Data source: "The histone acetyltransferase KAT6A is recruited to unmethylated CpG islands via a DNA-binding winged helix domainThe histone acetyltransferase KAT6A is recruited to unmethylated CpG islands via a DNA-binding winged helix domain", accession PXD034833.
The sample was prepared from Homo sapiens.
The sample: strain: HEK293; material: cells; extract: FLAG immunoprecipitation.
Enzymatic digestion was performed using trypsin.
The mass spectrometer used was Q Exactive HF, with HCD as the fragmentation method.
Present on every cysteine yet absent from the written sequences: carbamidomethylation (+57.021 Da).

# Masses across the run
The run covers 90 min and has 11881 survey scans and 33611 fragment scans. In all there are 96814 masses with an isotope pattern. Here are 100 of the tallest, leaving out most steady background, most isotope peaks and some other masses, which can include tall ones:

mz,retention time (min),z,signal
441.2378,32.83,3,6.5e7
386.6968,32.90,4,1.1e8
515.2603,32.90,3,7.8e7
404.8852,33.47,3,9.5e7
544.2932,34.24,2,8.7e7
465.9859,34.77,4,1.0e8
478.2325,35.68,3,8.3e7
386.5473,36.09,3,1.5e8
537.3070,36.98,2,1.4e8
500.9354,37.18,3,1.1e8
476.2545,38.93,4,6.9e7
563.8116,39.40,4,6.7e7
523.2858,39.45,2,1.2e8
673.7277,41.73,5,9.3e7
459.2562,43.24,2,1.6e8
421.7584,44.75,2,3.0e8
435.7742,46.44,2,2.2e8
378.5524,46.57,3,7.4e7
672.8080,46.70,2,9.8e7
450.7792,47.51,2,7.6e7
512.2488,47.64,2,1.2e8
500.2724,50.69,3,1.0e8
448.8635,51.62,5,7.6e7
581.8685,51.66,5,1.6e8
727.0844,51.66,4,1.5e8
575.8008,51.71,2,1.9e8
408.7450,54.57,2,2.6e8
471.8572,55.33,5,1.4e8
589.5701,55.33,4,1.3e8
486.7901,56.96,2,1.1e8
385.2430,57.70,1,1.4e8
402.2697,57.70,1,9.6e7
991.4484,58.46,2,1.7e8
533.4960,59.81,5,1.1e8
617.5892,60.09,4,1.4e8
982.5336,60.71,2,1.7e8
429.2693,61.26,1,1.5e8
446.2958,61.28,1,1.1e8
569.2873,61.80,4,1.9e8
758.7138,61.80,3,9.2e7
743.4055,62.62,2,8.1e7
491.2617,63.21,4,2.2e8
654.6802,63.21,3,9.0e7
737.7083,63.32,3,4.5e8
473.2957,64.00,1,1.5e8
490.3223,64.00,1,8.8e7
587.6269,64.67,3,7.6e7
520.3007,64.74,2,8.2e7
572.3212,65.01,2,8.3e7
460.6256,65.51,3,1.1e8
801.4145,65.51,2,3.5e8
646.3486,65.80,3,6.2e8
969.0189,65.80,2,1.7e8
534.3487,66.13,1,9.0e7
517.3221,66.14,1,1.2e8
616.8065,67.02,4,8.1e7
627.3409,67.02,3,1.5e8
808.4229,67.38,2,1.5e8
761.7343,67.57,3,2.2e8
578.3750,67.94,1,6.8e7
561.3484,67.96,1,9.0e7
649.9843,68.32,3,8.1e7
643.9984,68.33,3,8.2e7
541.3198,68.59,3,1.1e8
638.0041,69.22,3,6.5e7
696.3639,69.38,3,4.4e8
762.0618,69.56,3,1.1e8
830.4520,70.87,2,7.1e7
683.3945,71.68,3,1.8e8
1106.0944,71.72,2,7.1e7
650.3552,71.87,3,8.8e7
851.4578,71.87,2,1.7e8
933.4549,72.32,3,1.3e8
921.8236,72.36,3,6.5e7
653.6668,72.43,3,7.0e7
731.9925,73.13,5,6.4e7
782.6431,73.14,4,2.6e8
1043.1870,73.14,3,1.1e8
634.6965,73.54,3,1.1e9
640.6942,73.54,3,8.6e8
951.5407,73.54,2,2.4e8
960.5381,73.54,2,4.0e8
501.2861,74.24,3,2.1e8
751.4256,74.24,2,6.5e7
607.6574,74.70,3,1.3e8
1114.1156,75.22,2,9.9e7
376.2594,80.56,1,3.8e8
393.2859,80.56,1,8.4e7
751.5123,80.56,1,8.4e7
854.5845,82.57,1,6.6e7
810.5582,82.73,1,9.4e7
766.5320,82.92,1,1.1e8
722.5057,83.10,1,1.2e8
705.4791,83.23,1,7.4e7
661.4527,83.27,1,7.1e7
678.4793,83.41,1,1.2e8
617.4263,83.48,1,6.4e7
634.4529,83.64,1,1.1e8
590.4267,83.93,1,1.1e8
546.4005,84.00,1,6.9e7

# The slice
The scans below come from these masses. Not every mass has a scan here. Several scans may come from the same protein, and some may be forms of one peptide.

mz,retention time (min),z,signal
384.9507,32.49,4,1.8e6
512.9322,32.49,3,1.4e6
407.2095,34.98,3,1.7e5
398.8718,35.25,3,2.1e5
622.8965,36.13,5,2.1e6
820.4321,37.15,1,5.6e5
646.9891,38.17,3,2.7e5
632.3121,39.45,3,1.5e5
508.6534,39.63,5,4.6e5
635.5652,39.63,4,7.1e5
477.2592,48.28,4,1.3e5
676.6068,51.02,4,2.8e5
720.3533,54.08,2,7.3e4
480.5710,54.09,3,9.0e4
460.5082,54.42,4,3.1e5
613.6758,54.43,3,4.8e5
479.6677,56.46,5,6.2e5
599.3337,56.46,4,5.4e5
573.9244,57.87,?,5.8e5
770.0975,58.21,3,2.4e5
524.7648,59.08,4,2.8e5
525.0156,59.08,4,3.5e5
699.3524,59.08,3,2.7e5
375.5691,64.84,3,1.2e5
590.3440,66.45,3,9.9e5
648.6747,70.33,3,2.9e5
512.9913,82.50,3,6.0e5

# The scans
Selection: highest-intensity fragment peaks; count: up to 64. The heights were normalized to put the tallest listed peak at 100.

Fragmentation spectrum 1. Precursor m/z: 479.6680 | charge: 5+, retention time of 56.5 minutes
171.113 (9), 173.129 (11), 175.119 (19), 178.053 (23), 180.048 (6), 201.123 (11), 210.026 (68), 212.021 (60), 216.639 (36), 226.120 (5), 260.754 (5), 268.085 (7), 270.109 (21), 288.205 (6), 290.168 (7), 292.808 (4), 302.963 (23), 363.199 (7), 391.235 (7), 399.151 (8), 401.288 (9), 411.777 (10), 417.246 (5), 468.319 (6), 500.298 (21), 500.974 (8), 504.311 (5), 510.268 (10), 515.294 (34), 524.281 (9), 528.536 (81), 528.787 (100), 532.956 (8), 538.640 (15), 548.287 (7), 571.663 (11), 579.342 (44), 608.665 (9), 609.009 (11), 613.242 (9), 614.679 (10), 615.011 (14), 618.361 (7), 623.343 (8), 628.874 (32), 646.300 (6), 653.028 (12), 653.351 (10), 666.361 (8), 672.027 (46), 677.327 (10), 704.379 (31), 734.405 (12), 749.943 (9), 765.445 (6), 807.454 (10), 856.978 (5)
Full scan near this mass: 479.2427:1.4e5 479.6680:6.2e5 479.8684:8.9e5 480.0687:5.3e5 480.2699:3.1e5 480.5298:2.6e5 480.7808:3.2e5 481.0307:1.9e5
Putative peptide: LGLPGDEVDNKVKGAAGRTDLLR
Match probability: 99%
Other contenders: nothing close
Protein: DNA-dependent protein kinase catalytic subunit (PRKDC, P78527)
Labelled peaks: {"y1": 175.119, "y2": 288.205, "y3": 401.288, "y10²⁺": 515.294, "y11²⁺": 579.342, "y12²⁺": 628.874, "y14²⁺": 749.943, "y14³⁺": 500.298, "y15²⁺": 807.454, "y15³⁺": 538.640, "y16³⁺": 571.663, "y17³⁺": 614.679, "y18³⁺": 653.028, "y19³⁺": 672.027, "y20³⁺": 704.379, "b2": 171.113, "int. PGD": 270.109, "int. PGDE": 399.151, "int. PGDEVD": 613.242, "y17³⁺ isotope": 615.011}

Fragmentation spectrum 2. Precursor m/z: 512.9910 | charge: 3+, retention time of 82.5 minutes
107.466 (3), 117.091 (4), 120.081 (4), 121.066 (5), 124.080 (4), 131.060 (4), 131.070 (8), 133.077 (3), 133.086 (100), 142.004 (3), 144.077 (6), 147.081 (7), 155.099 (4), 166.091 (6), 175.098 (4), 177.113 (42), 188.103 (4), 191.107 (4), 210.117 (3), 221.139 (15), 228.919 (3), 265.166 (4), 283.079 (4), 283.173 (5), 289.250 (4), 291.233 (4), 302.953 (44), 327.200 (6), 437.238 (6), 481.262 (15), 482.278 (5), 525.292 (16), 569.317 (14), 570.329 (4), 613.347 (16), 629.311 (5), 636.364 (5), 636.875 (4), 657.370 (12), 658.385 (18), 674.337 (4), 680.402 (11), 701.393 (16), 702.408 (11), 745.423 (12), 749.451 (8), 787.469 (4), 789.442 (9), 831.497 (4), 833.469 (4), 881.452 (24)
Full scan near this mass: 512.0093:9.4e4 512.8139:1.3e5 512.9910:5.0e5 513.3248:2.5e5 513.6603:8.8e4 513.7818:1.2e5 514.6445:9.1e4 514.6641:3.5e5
Putative peptide: not identified

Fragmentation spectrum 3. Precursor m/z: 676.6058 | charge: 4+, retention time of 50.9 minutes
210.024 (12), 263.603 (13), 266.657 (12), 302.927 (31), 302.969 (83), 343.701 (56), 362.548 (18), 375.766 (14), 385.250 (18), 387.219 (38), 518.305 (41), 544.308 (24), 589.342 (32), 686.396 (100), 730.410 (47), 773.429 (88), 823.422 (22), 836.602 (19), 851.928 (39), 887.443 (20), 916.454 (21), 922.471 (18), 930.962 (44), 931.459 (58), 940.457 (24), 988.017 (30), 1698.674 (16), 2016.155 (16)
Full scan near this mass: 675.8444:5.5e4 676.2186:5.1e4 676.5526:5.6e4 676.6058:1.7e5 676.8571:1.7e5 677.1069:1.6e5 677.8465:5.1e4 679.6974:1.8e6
Putative peptide: SVKLSSQISAGEEKWNSVSPASAGKR
Match probability: 90%
Other contenders: nothing close
Protein: Protein LYRIC (MTDH, Q86UE4)
Labelled peaks: {"y5": 518.305, "y6": 589.342, "y7": 686.396, "y7²⁺": 343.701, "y8": 773.429, "y8²⁺": 387.219, "y15²⁺": 823.422, "y16²⁺": 851.928, "y17²⁺": 887.443, "y18²⁺": 930.962, "b7": 730.410, "b17²⁺": 916.454, "y18²⁺ isotope": 931.459}

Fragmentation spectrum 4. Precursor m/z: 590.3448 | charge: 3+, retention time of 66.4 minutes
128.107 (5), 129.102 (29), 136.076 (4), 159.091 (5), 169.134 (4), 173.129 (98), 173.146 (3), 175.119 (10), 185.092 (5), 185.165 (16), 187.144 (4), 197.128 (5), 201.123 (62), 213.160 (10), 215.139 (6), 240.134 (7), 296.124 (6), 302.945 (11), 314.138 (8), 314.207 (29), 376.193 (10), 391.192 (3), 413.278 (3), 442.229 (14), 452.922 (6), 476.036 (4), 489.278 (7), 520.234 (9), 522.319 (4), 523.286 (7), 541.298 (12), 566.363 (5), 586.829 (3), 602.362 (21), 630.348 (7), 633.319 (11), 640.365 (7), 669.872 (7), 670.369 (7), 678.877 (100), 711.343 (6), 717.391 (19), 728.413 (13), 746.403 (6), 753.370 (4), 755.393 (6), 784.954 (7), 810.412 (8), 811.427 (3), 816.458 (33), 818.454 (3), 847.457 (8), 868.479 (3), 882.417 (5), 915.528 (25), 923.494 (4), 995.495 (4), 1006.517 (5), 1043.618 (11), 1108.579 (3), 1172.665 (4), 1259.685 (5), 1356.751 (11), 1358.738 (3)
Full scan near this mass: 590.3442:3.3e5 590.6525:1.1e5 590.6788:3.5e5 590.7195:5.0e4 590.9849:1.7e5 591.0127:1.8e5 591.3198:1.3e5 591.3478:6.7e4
Putative peptide: TVIVPSEKVVDLLSNR
Match probability: 99%
Other contenders: nothing close
Protein: Rho GTPase-activating protein 21 (ARHGAP21, Q5T5U3)
Labelled peaks: {"y1": 175.119, "y3": 376.193, "y4": 489.278, "y5": 602.362, "y6": 717.391, "y7": 816.458, "y8": 915.528, "y9": 1043.618, "y9²⁺": 522.319, "y10": 1172.665, "y10²⁺": 586.829, "y11": 1259.685, "y11²⁺": 630.348, "y12": 1356.751, "y12²⁺": 678.877, "y13²⁺": 728.413, "y14²⁺": 784.954, "b2": 201.123, "b3": 314.207, "b4": 413.278, "y12-H2O²⁺": 669.872, "y12-NH3²⁺": 670.369, "a2": 173.129, "int. VP-CO": 169.134, "int. PS": 185.092, "int. VI-CO": 185.165, "int. VP": 197.128, "int. VI": 213.160, "int. PSEK": 442.229, "int. PSEKV": 541.298, "int. PSEKVV": 640.365}
Likely interfering peptide: GPVREGDVLTLLESER/3 at m/z 590.65, with y3 391.192, y4 520.234, y5 633.319, b7 711.343, y6 746.403, b8 810.412, y7 847.457, b9 923.494

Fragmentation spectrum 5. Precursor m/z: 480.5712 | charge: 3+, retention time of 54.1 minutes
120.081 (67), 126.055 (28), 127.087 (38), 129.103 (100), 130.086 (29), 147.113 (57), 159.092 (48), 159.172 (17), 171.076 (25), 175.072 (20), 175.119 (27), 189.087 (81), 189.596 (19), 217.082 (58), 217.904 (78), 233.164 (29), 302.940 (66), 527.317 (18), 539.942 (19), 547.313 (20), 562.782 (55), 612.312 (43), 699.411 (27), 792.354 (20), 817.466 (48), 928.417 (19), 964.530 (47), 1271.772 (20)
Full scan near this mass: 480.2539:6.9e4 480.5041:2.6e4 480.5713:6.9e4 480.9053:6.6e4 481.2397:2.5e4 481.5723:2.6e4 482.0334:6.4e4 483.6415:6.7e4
Putative peptide: SEVCFGKEGLWK
Match probability: 90%
Other contenders: nothing close
Protein: Guanine nucleotide-binding protein-like 3 (GNL3, Q9BVP2)
Labelled peaks: {"y1": 147.113, "y7": 817.466, "y8": 964.530, "y9²⁺": 562.782, "y10²⁺": 612.312, "b2": 217.082, "y1-H2O": 129.103, "y1-NH3": 130.086, "a2": 189.087, "Imm-F": 120.081, "Imm-W": 159.092}

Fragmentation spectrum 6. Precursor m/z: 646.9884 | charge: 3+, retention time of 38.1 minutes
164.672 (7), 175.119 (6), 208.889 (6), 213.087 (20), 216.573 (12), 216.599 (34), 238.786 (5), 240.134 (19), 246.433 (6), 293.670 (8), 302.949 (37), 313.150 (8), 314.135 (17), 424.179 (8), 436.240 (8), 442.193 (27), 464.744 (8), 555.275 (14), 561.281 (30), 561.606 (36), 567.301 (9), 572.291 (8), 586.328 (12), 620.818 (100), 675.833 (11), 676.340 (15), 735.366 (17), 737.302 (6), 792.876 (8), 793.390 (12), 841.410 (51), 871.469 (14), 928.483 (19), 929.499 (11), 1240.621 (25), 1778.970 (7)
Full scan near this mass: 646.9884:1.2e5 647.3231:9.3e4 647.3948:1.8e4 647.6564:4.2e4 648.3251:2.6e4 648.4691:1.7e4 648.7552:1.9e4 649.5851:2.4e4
Putative peptide: GSLPDTQPSQGPSTPKGER
Match probability: 99%
Other contenders: nothing close
Protein: Kinesin-like protein KIF18B (KIF18B, Q86Y91)
Labelled peaks: {"y1": 175.119, "y5": 586.328, "y5²⁺": 293.670, "y8": 871.469, "y8²⁺": 436.240, "y9": 928.483, "y9²⁺": 464.744, "y11²⁺": 572.291, "y12": 1240.621, "y12²⁺": 620.818, "y14²⁺": 735.366, "y15²⁺": 792.876, "y16²⁺": 841.410, "y13-H2O²⁺": 675.833, "y13-NH3²⁺": 676.340, "b3-H2O": 240.134, "int. PD": 213.087, "int. QPS": 313.150, "int. PDT": 314.135, "int. PDTQ": 442.193}

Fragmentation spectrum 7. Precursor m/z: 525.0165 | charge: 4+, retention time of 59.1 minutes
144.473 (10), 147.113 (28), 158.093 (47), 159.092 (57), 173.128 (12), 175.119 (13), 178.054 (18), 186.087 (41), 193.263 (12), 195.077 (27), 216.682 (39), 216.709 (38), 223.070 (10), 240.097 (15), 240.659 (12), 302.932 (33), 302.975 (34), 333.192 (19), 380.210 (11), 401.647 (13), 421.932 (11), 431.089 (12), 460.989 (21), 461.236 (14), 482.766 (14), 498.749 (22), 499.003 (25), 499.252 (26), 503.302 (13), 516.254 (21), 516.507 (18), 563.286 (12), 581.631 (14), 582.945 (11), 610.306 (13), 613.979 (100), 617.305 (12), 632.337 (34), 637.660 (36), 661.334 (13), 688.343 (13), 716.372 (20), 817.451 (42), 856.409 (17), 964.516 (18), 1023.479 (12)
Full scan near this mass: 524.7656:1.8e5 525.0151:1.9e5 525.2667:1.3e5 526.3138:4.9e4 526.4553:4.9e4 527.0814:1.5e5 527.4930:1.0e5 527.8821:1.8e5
Putative peptide: NAAPFRSEVCFGKEGLWK at M+1
Match probability: 99%
Other contenders: nothing close
Protein: Guanine nucleotide-binding protein-like 3 (GNL3, Q9BVP2)
Labelled peaks: {"y1": 147.113, "y2": 333.192, "y4": 503.302, "y5": 632.337, "y7": 817.451, "y8": 964.516, "y8²⁺": 482.766, "y14³⁺": 581.631, "y15³⁺": 613.979, "y16³⁺": 637.660, "y17³⁺": 661.334, "b2": 186.087, "b3-NH3": 240.097, "b8-NH3": 856.409, "a2": 158.093, "int. PFRSE": 617.305, "int. PFRSEV": 716.372, "Imm-W": 159.092}

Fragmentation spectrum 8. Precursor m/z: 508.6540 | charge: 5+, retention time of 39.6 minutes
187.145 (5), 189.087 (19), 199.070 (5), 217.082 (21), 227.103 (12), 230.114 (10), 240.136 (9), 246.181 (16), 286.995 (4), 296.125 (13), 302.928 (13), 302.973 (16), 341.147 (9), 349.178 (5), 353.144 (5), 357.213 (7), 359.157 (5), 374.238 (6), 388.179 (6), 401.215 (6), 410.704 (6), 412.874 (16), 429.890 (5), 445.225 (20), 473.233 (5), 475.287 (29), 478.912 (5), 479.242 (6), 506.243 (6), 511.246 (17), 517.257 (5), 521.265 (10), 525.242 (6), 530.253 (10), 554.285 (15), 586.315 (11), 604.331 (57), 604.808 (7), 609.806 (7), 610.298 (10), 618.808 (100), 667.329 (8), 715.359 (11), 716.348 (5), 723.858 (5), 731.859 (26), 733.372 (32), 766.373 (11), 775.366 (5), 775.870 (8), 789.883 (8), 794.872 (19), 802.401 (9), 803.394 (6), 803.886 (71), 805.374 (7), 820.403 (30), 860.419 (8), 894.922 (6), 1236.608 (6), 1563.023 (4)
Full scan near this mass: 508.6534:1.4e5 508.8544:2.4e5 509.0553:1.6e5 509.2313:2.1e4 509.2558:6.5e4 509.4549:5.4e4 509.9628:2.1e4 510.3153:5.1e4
Putative peptide: GSKDHNIRAQEPESGLSEETQVK
Match probability: 99%
Other contenders: nothing close
Protein: DNA-dependent protein kinase catalytic subunit (PRKDC, P78527)
Labelled peaks: {"y2": 246.181, "y3": 374.238, "y4": 475.287, "y5": 604.331, "y6": 733.372, "y7": 820.403, "y7²⁺": 410.704, "b4": 388.179, "b5": 525.242, "b10²⁺": 554.285, "b11": 1236.608, "b11²⁺": 618.808, "b11³⁺": 412.874, "b12²⁺": 667.329, "b12³⁺": 445.225, "b13²⁺": 731.859, "b14²⁺": 775.366, "b14³⁺": 517.257, "b15²⁺": 803.886, "b16²⁺": 860.419, "y3-NH3": 357.213, "y5-H2O": 586.315, "y6-H2O": 715.359, "y6-NH3": 716.348, "y7-H2O": 802.401, "b11-H2O²⁺": 609.806, "b11-NH3²⁺": 610.298, "b14-H2O²⁺": 766.373, "b15-H2O²⁺": 794.872, "b17-H2O²⁺": 894.922, "int. ES-CO": 189.087, "int. ES-H2O": 199.070, "int. ES": 217.082, "int. EP": 227.103, "int. TQ": 230.114, "int. ETQ-H2O": 341.147, "int. ETQ": 359.157, "b14²⁺ isotope": 775.870}

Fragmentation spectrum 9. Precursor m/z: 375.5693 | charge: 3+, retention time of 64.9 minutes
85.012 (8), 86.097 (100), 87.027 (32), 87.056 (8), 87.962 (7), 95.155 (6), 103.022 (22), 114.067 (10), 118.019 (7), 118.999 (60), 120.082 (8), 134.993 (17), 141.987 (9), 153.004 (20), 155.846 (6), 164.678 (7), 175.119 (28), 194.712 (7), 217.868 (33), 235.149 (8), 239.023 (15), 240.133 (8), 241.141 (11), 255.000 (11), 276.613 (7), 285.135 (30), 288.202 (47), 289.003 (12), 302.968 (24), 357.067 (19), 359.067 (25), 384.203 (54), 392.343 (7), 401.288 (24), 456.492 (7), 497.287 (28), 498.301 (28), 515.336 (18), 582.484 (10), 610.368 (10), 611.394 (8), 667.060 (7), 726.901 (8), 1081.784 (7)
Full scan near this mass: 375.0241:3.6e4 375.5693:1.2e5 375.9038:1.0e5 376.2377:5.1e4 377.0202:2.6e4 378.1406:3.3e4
Putative peptide: FHVLLNILR
Match probability: 99%
Other contenders: nothing close
Protein: SKA complex subunit 1 (SKA1, Q96BD8)
Labelled peaks: {"y1": 175.119, "y2": 288.202, "y3": 401.288, "y4": 515.336, "b2": 285.135, "b3": 384.203, "b4": 497.287, "b5": 610.368, "y4-NH3": 498.301, "y5-NH3": 611.394, "Imm-L/I": 86.097, "Imm-N": 87.056, "Imm-F": 120.082}

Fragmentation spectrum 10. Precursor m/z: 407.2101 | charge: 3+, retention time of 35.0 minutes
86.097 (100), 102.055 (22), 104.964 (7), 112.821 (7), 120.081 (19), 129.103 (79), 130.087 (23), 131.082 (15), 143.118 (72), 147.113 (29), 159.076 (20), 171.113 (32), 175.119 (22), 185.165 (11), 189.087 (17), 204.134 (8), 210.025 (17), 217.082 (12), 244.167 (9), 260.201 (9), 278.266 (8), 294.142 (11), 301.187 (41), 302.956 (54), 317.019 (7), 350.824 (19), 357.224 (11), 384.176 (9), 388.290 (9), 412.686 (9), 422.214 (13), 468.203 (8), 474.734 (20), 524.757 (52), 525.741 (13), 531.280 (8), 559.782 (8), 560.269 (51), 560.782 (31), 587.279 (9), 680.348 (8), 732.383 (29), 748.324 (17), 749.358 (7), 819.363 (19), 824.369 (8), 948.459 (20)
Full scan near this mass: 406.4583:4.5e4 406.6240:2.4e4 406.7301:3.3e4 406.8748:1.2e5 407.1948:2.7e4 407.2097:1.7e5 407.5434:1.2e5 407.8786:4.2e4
Putative peptide: TGLSEGDGDKLK
Match probability: 99%
Other contenders: nothing close
Protein: Rho GTPase-activating protein 21 (ARHGAP21, Q5T5U3)
Labelled peaks: {"y1": 147.113, "y2": 260.201, "y3": 388.290, "y7": 732.383, "y9": 948.459, "y9²⁺": 474.734, "y10²⁺": 531.280, "y11²⁺": 559.782, "b2": 159.076, "y1-H2O": 129.103, "y1-NH3": 130.087, "y8-H2O²⁺": 422.214, "a2": 131.082, "a3": 244.167, "Imm-L/I": 86.097, "Imm-E": 102.055}

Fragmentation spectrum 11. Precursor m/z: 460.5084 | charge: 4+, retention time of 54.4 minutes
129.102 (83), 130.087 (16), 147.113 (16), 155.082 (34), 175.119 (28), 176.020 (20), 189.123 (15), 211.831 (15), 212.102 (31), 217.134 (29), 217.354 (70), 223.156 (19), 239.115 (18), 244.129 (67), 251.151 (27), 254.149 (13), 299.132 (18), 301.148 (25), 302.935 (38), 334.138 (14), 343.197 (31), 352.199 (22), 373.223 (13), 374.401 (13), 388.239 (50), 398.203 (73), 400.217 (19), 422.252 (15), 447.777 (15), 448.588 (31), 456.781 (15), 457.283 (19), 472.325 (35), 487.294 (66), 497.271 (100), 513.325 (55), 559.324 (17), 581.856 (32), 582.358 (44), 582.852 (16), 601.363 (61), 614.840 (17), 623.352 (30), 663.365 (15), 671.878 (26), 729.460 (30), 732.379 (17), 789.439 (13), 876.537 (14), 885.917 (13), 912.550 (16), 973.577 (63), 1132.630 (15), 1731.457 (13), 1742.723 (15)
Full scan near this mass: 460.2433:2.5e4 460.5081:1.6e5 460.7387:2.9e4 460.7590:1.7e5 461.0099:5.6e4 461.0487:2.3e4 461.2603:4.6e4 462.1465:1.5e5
Putative peptide: KDPGVPNSAPFKEALLR
Match probability: 99%
Other contenders: nothing close
Protein: Guanine nucleotide-binding protein-like 3 (GNL3, Q9BVP2)
Labelled peaks: {"y1": 175.119, "y4": 472.325, "y5": 601.363, "y6": 729.460, "y7": 876.537, "y8": 973.577, "y8²⁺": 487.294, "y11²⁺": 623.352, "y12²⁺": 671.878, "b2": 244.129, "b4": 398.203, "b5": 497.271, "y11-NH3²⁺": 614.840, "y12-NH3²⁺": 663.365, "y15-H2O²⁺": 789.439, "int. PGV": 254.149, "int. PFK": 373.223}

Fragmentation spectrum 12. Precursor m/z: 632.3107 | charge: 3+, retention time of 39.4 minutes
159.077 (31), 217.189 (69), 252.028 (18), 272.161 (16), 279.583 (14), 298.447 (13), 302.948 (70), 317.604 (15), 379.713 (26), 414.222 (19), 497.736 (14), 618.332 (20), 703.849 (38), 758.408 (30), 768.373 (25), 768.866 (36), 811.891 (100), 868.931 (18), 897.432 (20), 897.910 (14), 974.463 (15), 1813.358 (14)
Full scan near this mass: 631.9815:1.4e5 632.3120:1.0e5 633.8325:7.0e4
Putative peptide: TGLSEGDGDKLKACEVSK at M+1
Match probability: 60%
Other contenders: nothing close
Protein: Rho GTPase-activating protein 21 (ARHGAP21, Q5T5U3), if the peptide is right
Labelled peaks: {"y13²⁺": 703.849, "y14²⁺": 768.373, "y15²⁺": 811.891, "b2": 159.077, "b3": 272.161}

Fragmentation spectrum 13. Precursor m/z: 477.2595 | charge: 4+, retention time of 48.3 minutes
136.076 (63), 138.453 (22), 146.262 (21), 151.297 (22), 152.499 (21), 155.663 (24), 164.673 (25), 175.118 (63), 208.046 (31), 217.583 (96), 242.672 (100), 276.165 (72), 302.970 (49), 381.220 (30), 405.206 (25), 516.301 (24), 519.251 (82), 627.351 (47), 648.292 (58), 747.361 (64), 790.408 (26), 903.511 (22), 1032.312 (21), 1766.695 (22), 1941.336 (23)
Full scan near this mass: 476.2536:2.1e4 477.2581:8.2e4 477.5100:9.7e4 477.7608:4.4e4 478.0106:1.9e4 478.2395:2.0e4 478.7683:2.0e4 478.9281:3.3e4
Putative peptide: RKGGLDYLKQVENETR
Match probability: 99%
Other contenders: nothing close
Protein: Leucine zipper protein 1 (LUZP1, Q86V48)
Labelled peaks: {"y1": 175.118, "y2": 276.165, "y3": 405.206, "y4": 519.251, "y5": 648.292, "y6": 747.361, "b6": 627.351, "b7": 790.408, "b8": 903.511, "b9²⁺": 516.301, "Imm-Y": 136.076}

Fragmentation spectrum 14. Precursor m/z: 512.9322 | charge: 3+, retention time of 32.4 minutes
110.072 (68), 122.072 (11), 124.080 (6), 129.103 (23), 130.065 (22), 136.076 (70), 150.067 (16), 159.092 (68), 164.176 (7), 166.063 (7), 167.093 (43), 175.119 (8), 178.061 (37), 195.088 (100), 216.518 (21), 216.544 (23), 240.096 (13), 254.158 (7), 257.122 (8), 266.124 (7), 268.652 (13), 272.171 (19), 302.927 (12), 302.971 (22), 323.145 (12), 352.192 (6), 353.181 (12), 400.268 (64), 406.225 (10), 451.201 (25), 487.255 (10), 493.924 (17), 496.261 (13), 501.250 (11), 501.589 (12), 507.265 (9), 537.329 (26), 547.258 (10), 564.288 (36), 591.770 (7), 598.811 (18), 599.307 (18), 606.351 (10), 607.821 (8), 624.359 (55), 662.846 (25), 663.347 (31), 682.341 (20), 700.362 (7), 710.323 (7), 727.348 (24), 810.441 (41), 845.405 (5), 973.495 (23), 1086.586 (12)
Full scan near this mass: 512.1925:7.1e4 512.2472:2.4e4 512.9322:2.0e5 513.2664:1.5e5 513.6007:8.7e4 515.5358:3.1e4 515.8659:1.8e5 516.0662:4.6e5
Putative peptide: GHQQLYWSHPRK
Match probability: 99%
Other contenders: nothing close
Protein: Small ribosomal subunit protein uS14 (RPS29, P62273)
Labelled peaks: {"y3": 400.268, "y4": 537.329, "y5": 624.359, "y6": 810.441, "y7": 973.495, "y7²⁺": 487.255, "y8": 1086.586, "y9²⁺": 607.821, "y11³⁺": 493.924, "b2": 195.088, "b3": 323.145, "b4": 451.201, "b5": 564.288, "b6": 727.348, "y1-H2O": 129.103, "y5-H2O": 606.351, "y9-H2O²⁺": 598.811, "y9-NH3²⁺": 599.307, "y10-H2O²⁺": 662.846, "y10-NH3²⁺": 663.347, "b5-NH3": 547.258, "b6-NH3": 710.323, "a2": 167.093, "parent-NH3³⁺": 507.265, "int. QQ": 257.122, "int. HQ": 266.124, "Imm-H": 110.072, "Imm-Y": 136.076, "Imm-W": 159.092}

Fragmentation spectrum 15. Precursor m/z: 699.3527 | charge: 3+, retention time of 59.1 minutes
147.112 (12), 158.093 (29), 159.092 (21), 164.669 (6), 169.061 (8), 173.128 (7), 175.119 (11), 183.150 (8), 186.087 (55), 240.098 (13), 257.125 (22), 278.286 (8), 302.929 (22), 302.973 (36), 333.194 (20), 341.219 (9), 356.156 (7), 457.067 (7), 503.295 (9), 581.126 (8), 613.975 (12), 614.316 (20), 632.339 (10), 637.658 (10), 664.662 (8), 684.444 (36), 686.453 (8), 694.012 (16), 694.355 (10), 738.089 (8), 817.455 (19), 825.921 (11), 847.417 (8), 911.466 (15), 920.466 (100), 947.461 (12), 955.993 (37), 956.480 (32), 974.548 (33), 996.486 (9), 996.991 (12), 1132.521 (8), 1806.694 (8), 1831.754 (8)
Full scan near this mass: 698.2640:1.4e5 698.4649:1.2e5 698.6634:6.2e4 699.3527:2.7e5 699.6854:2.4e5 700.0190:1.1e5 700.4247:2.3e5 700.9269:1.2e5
Putative peptide: NAAPFRSEVCFGKEGLWK
Match probability: 90%
Other contenders: nothing close
Protein: Guanine nucleotide-binding protein-like 3 (GNL3, Q9BVP2)
Labelled peaks: {"y1": 147.112, "y2": 333.194, "y4": 503.295, "y5": 632.339, "y7": 817.455, "y15²⁺": 920.466, "y15³⁺": 613.975, "y16²⁺": 955.993, "y16³⁺": 637.658, "b2": 186.087, "b3": 257.125, "b10": 1132.521, "y15-H2O²⁺": 911.466, "y16-NH3²⁺": 947.461, "b2-NH3": 169.061, "b3-NH3": 240.098, "a2": 158.093, "Imm-W": 159.092}

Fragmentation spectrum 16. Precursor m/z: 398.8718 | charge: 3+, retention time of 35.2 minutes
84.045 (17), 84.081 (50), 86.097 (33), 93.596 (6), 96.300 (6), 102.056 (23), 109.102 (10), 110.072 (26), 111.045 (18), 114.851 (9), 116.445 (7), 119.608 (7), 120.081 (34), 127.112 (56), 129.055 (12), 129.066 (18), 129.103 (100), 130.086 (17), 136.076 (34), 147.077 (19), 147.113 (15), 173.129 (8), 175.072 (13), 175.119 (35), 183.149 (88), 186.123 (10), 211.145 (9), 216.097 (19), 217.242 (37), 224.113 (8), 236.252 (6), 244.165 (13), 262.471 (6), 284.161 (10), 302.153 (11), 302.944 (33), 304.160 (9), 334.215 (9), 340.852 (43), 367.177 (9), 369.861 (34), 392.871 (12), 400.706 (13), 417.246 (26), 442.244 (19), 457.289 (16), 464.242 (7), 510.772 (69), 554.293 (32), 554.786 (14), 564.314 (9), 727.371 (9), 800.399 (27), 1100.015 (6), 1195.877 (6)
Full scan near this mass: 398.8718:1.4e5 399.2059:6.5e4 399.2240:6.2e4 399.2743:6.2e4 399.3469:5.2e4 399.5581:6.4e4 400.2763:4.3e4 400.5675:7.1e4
Putative peptide: SSHRYFLER
Match probability: 99%
Other contenders: nothing close
Protein: Ribonuclease H2 subunit A (RNASEH2A, O75792)
Labelled peaks: {"y1": 175.119, "y2": 304.160, "y3": 417.246, "y4": 564.314, "y5": 727.371, "y6²⁺": 442.244, "y7²⁺": 510.772, "y7³⁺": 340.852, "y8²⁺": 554.293, "y8³⁺": 369.861, "b2": 175.072, "a2": 147.077, "parent-H2O³⁺": 392.871, "Imm-E-H2O": 84.045, "Imm-L/I": 86.097, "Imm-E": 102.056, "Imm-H": 110.072, "Imm-F": 120.081, "Imm-Y": 136.076}

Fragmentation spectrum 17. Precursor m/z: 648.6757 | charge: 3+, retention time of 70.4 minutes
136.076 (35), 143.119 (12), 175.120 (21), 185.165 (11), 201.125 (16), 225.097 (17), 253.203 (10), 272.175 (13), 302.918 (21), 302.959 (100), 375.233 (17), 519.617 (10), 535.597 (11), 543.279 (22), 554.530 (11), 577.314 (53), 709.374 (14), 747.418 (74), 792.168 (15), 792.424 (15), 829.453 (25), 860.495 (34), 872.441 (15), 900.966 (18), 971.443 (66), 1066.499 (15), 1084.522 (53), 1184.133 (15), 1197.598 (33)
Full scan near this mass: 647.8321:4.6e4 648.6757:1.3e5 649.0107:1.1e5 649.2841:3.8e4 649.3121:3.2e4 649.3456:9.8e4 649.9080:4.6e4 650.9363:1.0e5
Putative peptide: KVDEAPSEDLLVAMALSR
Match probability: 90%
Other contenders: nothing close
Protein: Structure-specific endonuclease subunit SLX4 (SLX4, Q8IY92)
Labelled peaks: {"y1": 175.120, "y3": 375.233, "y5": 577.314, "y7": 747.418, "y8": 860.495, "b5": 543.279, "b9": 971.443, "b10": 1084.522, "b11": 1197.598, "y15-H2O²⁺": 792.424, "b10-H2O": 1066.499, "int. LS": 201.125}

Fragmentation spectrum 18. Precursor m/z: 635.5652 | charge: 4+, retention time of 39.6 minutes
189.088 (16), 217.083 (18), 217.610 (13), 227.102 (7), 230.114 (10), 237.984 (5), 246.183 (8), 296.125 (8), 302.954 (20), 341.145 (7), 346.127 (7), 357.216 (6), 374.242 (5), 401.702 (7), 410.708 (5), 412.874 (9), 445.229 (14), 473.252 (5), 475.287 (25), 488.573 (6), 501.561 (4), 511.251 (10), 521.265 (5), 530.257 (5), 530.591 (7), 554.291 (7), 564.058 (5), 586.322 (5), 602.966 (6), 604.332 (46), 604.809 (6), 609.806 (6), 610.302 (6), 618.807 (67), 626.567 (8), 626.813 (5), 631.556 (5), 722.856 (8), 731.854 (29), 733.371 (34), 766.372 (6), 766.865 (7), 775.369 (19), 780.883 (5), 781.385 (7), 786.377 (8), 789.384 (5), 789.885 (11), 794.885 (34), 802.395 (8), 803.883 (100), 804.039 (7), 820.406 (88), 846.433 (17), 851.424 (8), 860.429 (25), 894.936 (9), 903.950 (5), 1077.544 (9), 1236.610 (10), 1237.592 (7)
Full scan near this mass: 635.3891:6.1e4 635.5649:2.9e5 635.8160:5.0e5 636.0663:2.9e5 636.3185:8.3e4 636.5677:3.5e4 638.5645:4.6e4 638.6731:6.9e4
The same neutral mass as scan 8, in a different charge state and at about the same time. Recurring here: that scan's b16²⁺, y2, y3, y4, y5, y6, y7 and y7²⁺.
Putative peptide: GSKDHNIRAQEPESGLSEETQVK
Match probability: 99%
Other contenders: nothing close
Protein: DNA-dependent protein kinase catalytic subunit (PRKDC, P78527)
Labelled peaks: {"y2": 246.183, "y3": 374.242, "y4": 475.287, "y5": 604.332, "y6": 733.371, "y7": 820.406, "y7²⁺": 410.708, "y10": 1077.544, "y14²⁺": 780.883, "b10²⁺": 554.291, "b11": 1236.610, "b11²⁺": 618.807, "b11³⁺": 412.874, "b12³⁺": 445.229, "b13²⁺": 731.854, "b14²⁺": 775.369, "b15²⁺": 803.883, "b16²⁺": 860.429, "b17²⁺": 903.950, "b17³⁺": 602.966, "y3-NH3": 357.216, "y5-H2O": 586.322, "y7-H2O": 802.395, "y7-H2O²⁺": 401.702, "b11-H2O²⁺": 609.806, "b11-NH3²⁺": 610.302, "b13-H2O²⁺": 722.856, "b14-H2O²⁺": 766.372, "b14-NH3²⁺": 766.865, "b15-H2O²⁺": 794.885, "b16-H2O²⁺": 851.424, "b17-H2O²⁺": 894.936, "int. ES-CO": 189.088, "int. ES": 217.083, "int. EP": 227.102, "int. TQ": 230.114, "int. SEE": 346.127, "y14²⁺ isotope": 781.385}

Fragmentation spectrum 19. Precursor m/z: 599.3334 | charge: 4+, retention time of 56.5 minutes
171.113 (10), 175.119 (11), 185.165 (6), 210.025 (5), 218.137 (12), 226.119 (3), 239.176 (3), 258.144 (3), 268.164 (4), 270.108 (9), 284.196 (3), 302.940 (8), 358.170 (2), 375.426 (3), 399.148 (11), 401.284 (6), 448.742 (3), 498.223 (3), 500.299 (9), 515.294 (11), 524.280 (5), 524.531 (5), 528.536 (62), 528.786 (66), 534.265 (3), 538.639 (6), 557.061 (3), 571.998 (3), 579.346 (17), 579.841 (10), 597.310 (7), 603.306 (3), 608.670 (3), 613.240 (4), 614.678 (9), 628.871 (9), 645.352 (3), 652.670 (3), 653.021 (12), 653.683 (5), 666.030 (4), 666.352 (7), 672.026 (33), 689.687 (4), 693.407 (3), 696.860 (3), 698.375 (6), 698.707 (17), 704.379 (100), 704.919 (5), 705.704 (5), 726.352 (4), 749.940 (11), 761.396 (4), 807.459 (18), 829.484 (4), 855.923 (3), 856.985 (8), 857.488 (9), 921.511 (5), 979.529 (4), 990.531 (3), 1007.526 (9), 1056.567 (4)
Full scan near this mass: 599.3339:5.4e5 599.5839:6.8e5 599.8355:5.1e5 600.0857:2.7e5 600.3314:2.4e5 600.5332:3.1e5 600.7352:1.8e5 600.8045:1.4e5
The same neutral mass as scan 1, in a different charge state and at about the same time. Recurring here: scan 1's y14²⁺, y14³⁺, y15²⁺, y15³⁺, y17³⁺, y18³⁺, y19³⁺ and y20³⁺.
Putative peptide: LGLPGDEVDNKVKGAAGRTDLLR
Match probability: 99%
Other contenders: nothing close
Protein: DNA-dependent protein kinase catalytic subunit (PRKDC, P78527)
Labelled peaks: {"y1": 175.119, "y3": 401.284, "y10²⁺": 515.294, "y11²⁺": 579.346, "y12²⁺": 628.871, "y14²⁺": 749.940, "y14³⁺": 500.299, "y15²⁺": 807.459, "y15³⁺": 538.639, "y16²⁺": 856.985, "y17²⁺": 921.511, "y17³⁺": 614.678, "y18³⁺": 653.021, "y19²⁺": 1007.526, "y19³⁺": 672.026, "y20³⁺": 704.379, "y20⁴⁺": 528.536, "b2": 171.113, "b3": 284.196, "int. GLP": 268.164, "int. PGD": 270.108, "int. DNK": 358.170, "int. PGDE": 399.148, "y20⁴⁺ isotope": 528.786, "y16²⁺ isotope": 857.488}

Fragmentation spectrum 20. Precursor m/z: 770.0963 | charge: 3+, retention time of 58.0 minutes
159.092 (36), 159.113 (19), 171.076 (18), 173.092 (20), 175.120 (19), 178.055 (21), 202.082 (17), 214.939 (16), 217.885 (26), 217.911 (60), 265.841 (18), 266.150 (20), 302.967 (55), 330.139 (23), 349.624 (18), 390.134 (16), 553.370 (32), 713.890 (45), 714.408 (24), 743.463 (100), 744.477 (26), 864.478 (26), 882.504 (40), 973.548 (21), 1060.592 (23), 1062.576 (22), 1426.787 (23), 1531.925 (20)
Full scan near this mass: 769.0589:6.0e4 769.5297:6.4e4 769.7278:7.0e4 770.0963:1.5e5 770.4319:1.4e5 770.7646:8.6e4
Putative peptide: NSQPIKTLPPATSTEPSVILSK
Match probability: 90%
Other contenders: nothing close
Protein: Protein LYRIC (MTDH, Q86UE4)
Labelled peaks: {"y7": 743.463, "y9": 973.548, "y10": 1060.592, "y14": 1426.787, "y14²⁺": 713.890, "b2": 202.082, "b3": 330.139, "b8": 882.504, "b8-H2O": 864.478, "int. PPA": 266.150, "int. PIKTL": 553.370}

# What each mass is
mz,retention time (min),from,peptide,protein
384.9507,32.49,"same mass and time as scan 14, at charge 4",GHQQLYWSHPRK,RPS29
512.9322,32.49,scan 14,GHQQLYWSHPRK,RPS29
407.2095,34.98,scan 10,TGLSEGDGDKLK,ARHGAP21
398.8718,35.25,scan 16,SSHRYFLER,RNASEH2A
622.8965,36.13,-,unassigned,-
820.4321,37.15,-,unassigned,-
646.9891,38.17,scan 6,GSLPDTQPSQGPSTPKGER,KIF18B
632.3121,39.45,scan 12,TGLSEGDGDKLKACEVSK at M+1 (uncertain),"ARHGAP21, if the peptide is right"
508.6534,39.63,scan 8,GSKDHNIRAQEPESGLSEETQVK,PRKDC
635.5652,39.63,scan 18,GSKDHNIRAQEPESGLSEETQVK,PRKDC
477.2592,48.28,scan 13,RKGGLDYLKQVENETR,LUZP1
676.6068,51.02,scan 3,SVKLSSQISAGEEKWNSVSPASAGKR,MTDH
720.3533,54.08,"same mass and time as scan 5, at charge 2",SEVCFGKEGLWK,GNL3
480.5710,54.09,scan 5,SEVCFGKEGLWK,GNL3
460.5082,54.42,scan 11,KDPGVPNSAPFKEALLR,GNL3
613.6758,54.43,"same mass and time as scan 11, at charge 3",KDPGVPNSAPFKEALLR,GNL3
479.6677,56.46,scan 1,LGLPGDEVDNKVKGAAGRTDLLR,PRKDC
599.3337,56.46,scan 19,LGLPGDEVDNKVKGAAGRTDLLR,PRKDC
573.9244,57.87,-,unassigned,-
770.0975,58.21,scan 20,NSQPIKTLPPATSTEPSVILSK,MTDH
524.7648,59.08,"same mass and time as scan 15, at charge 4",NAAPFRSEVCFGKEGLWK,GNL3
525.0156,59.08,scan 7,NAAPFRSEVCFGKEGLWK at M+1,GNL3
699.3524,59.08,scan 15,NAAPFRSEVCFGKEGLWK,GNL3
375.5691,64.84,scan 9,FHVLLNILR,SKA1
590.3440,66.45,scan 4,TVIVPSEKVVDLLSNR,ARHGAP21
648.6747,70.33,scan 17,KVDEAPSEDLLVAMALSR,SLX4
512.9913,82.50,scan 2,unassigned,-

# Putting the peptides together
- Scans 1, 8, 18 and 19: 2 peptides of DNA-dependent protein kinase catalytic subunit (PRKDC, P78527). These scans cover residues 2705-2727 and 4083-4105 of its 4128 residues.
- Scans 3 and 20: 2 peptides of Protein LYRIC (MTDH, Q86UE4). These scans cover residues 290-315 and 505-526 of its 582 residues.
- Scans 4 and 10: 2 peptides of Rho GTPase-activating protein 21 (ARHGAP21, Q5T5U3). These scans cover residues 7-18 and 273-288 of its 1958 residues. Scan 12 may belong here too.
- Scans 5, 7, 11 and 15: 3 peptides of Guanine nucleotide-binding protein-like 3 (GNL3, Q9BVP2). These scans cover residues 46-62 and 225-242 of its 549 residues.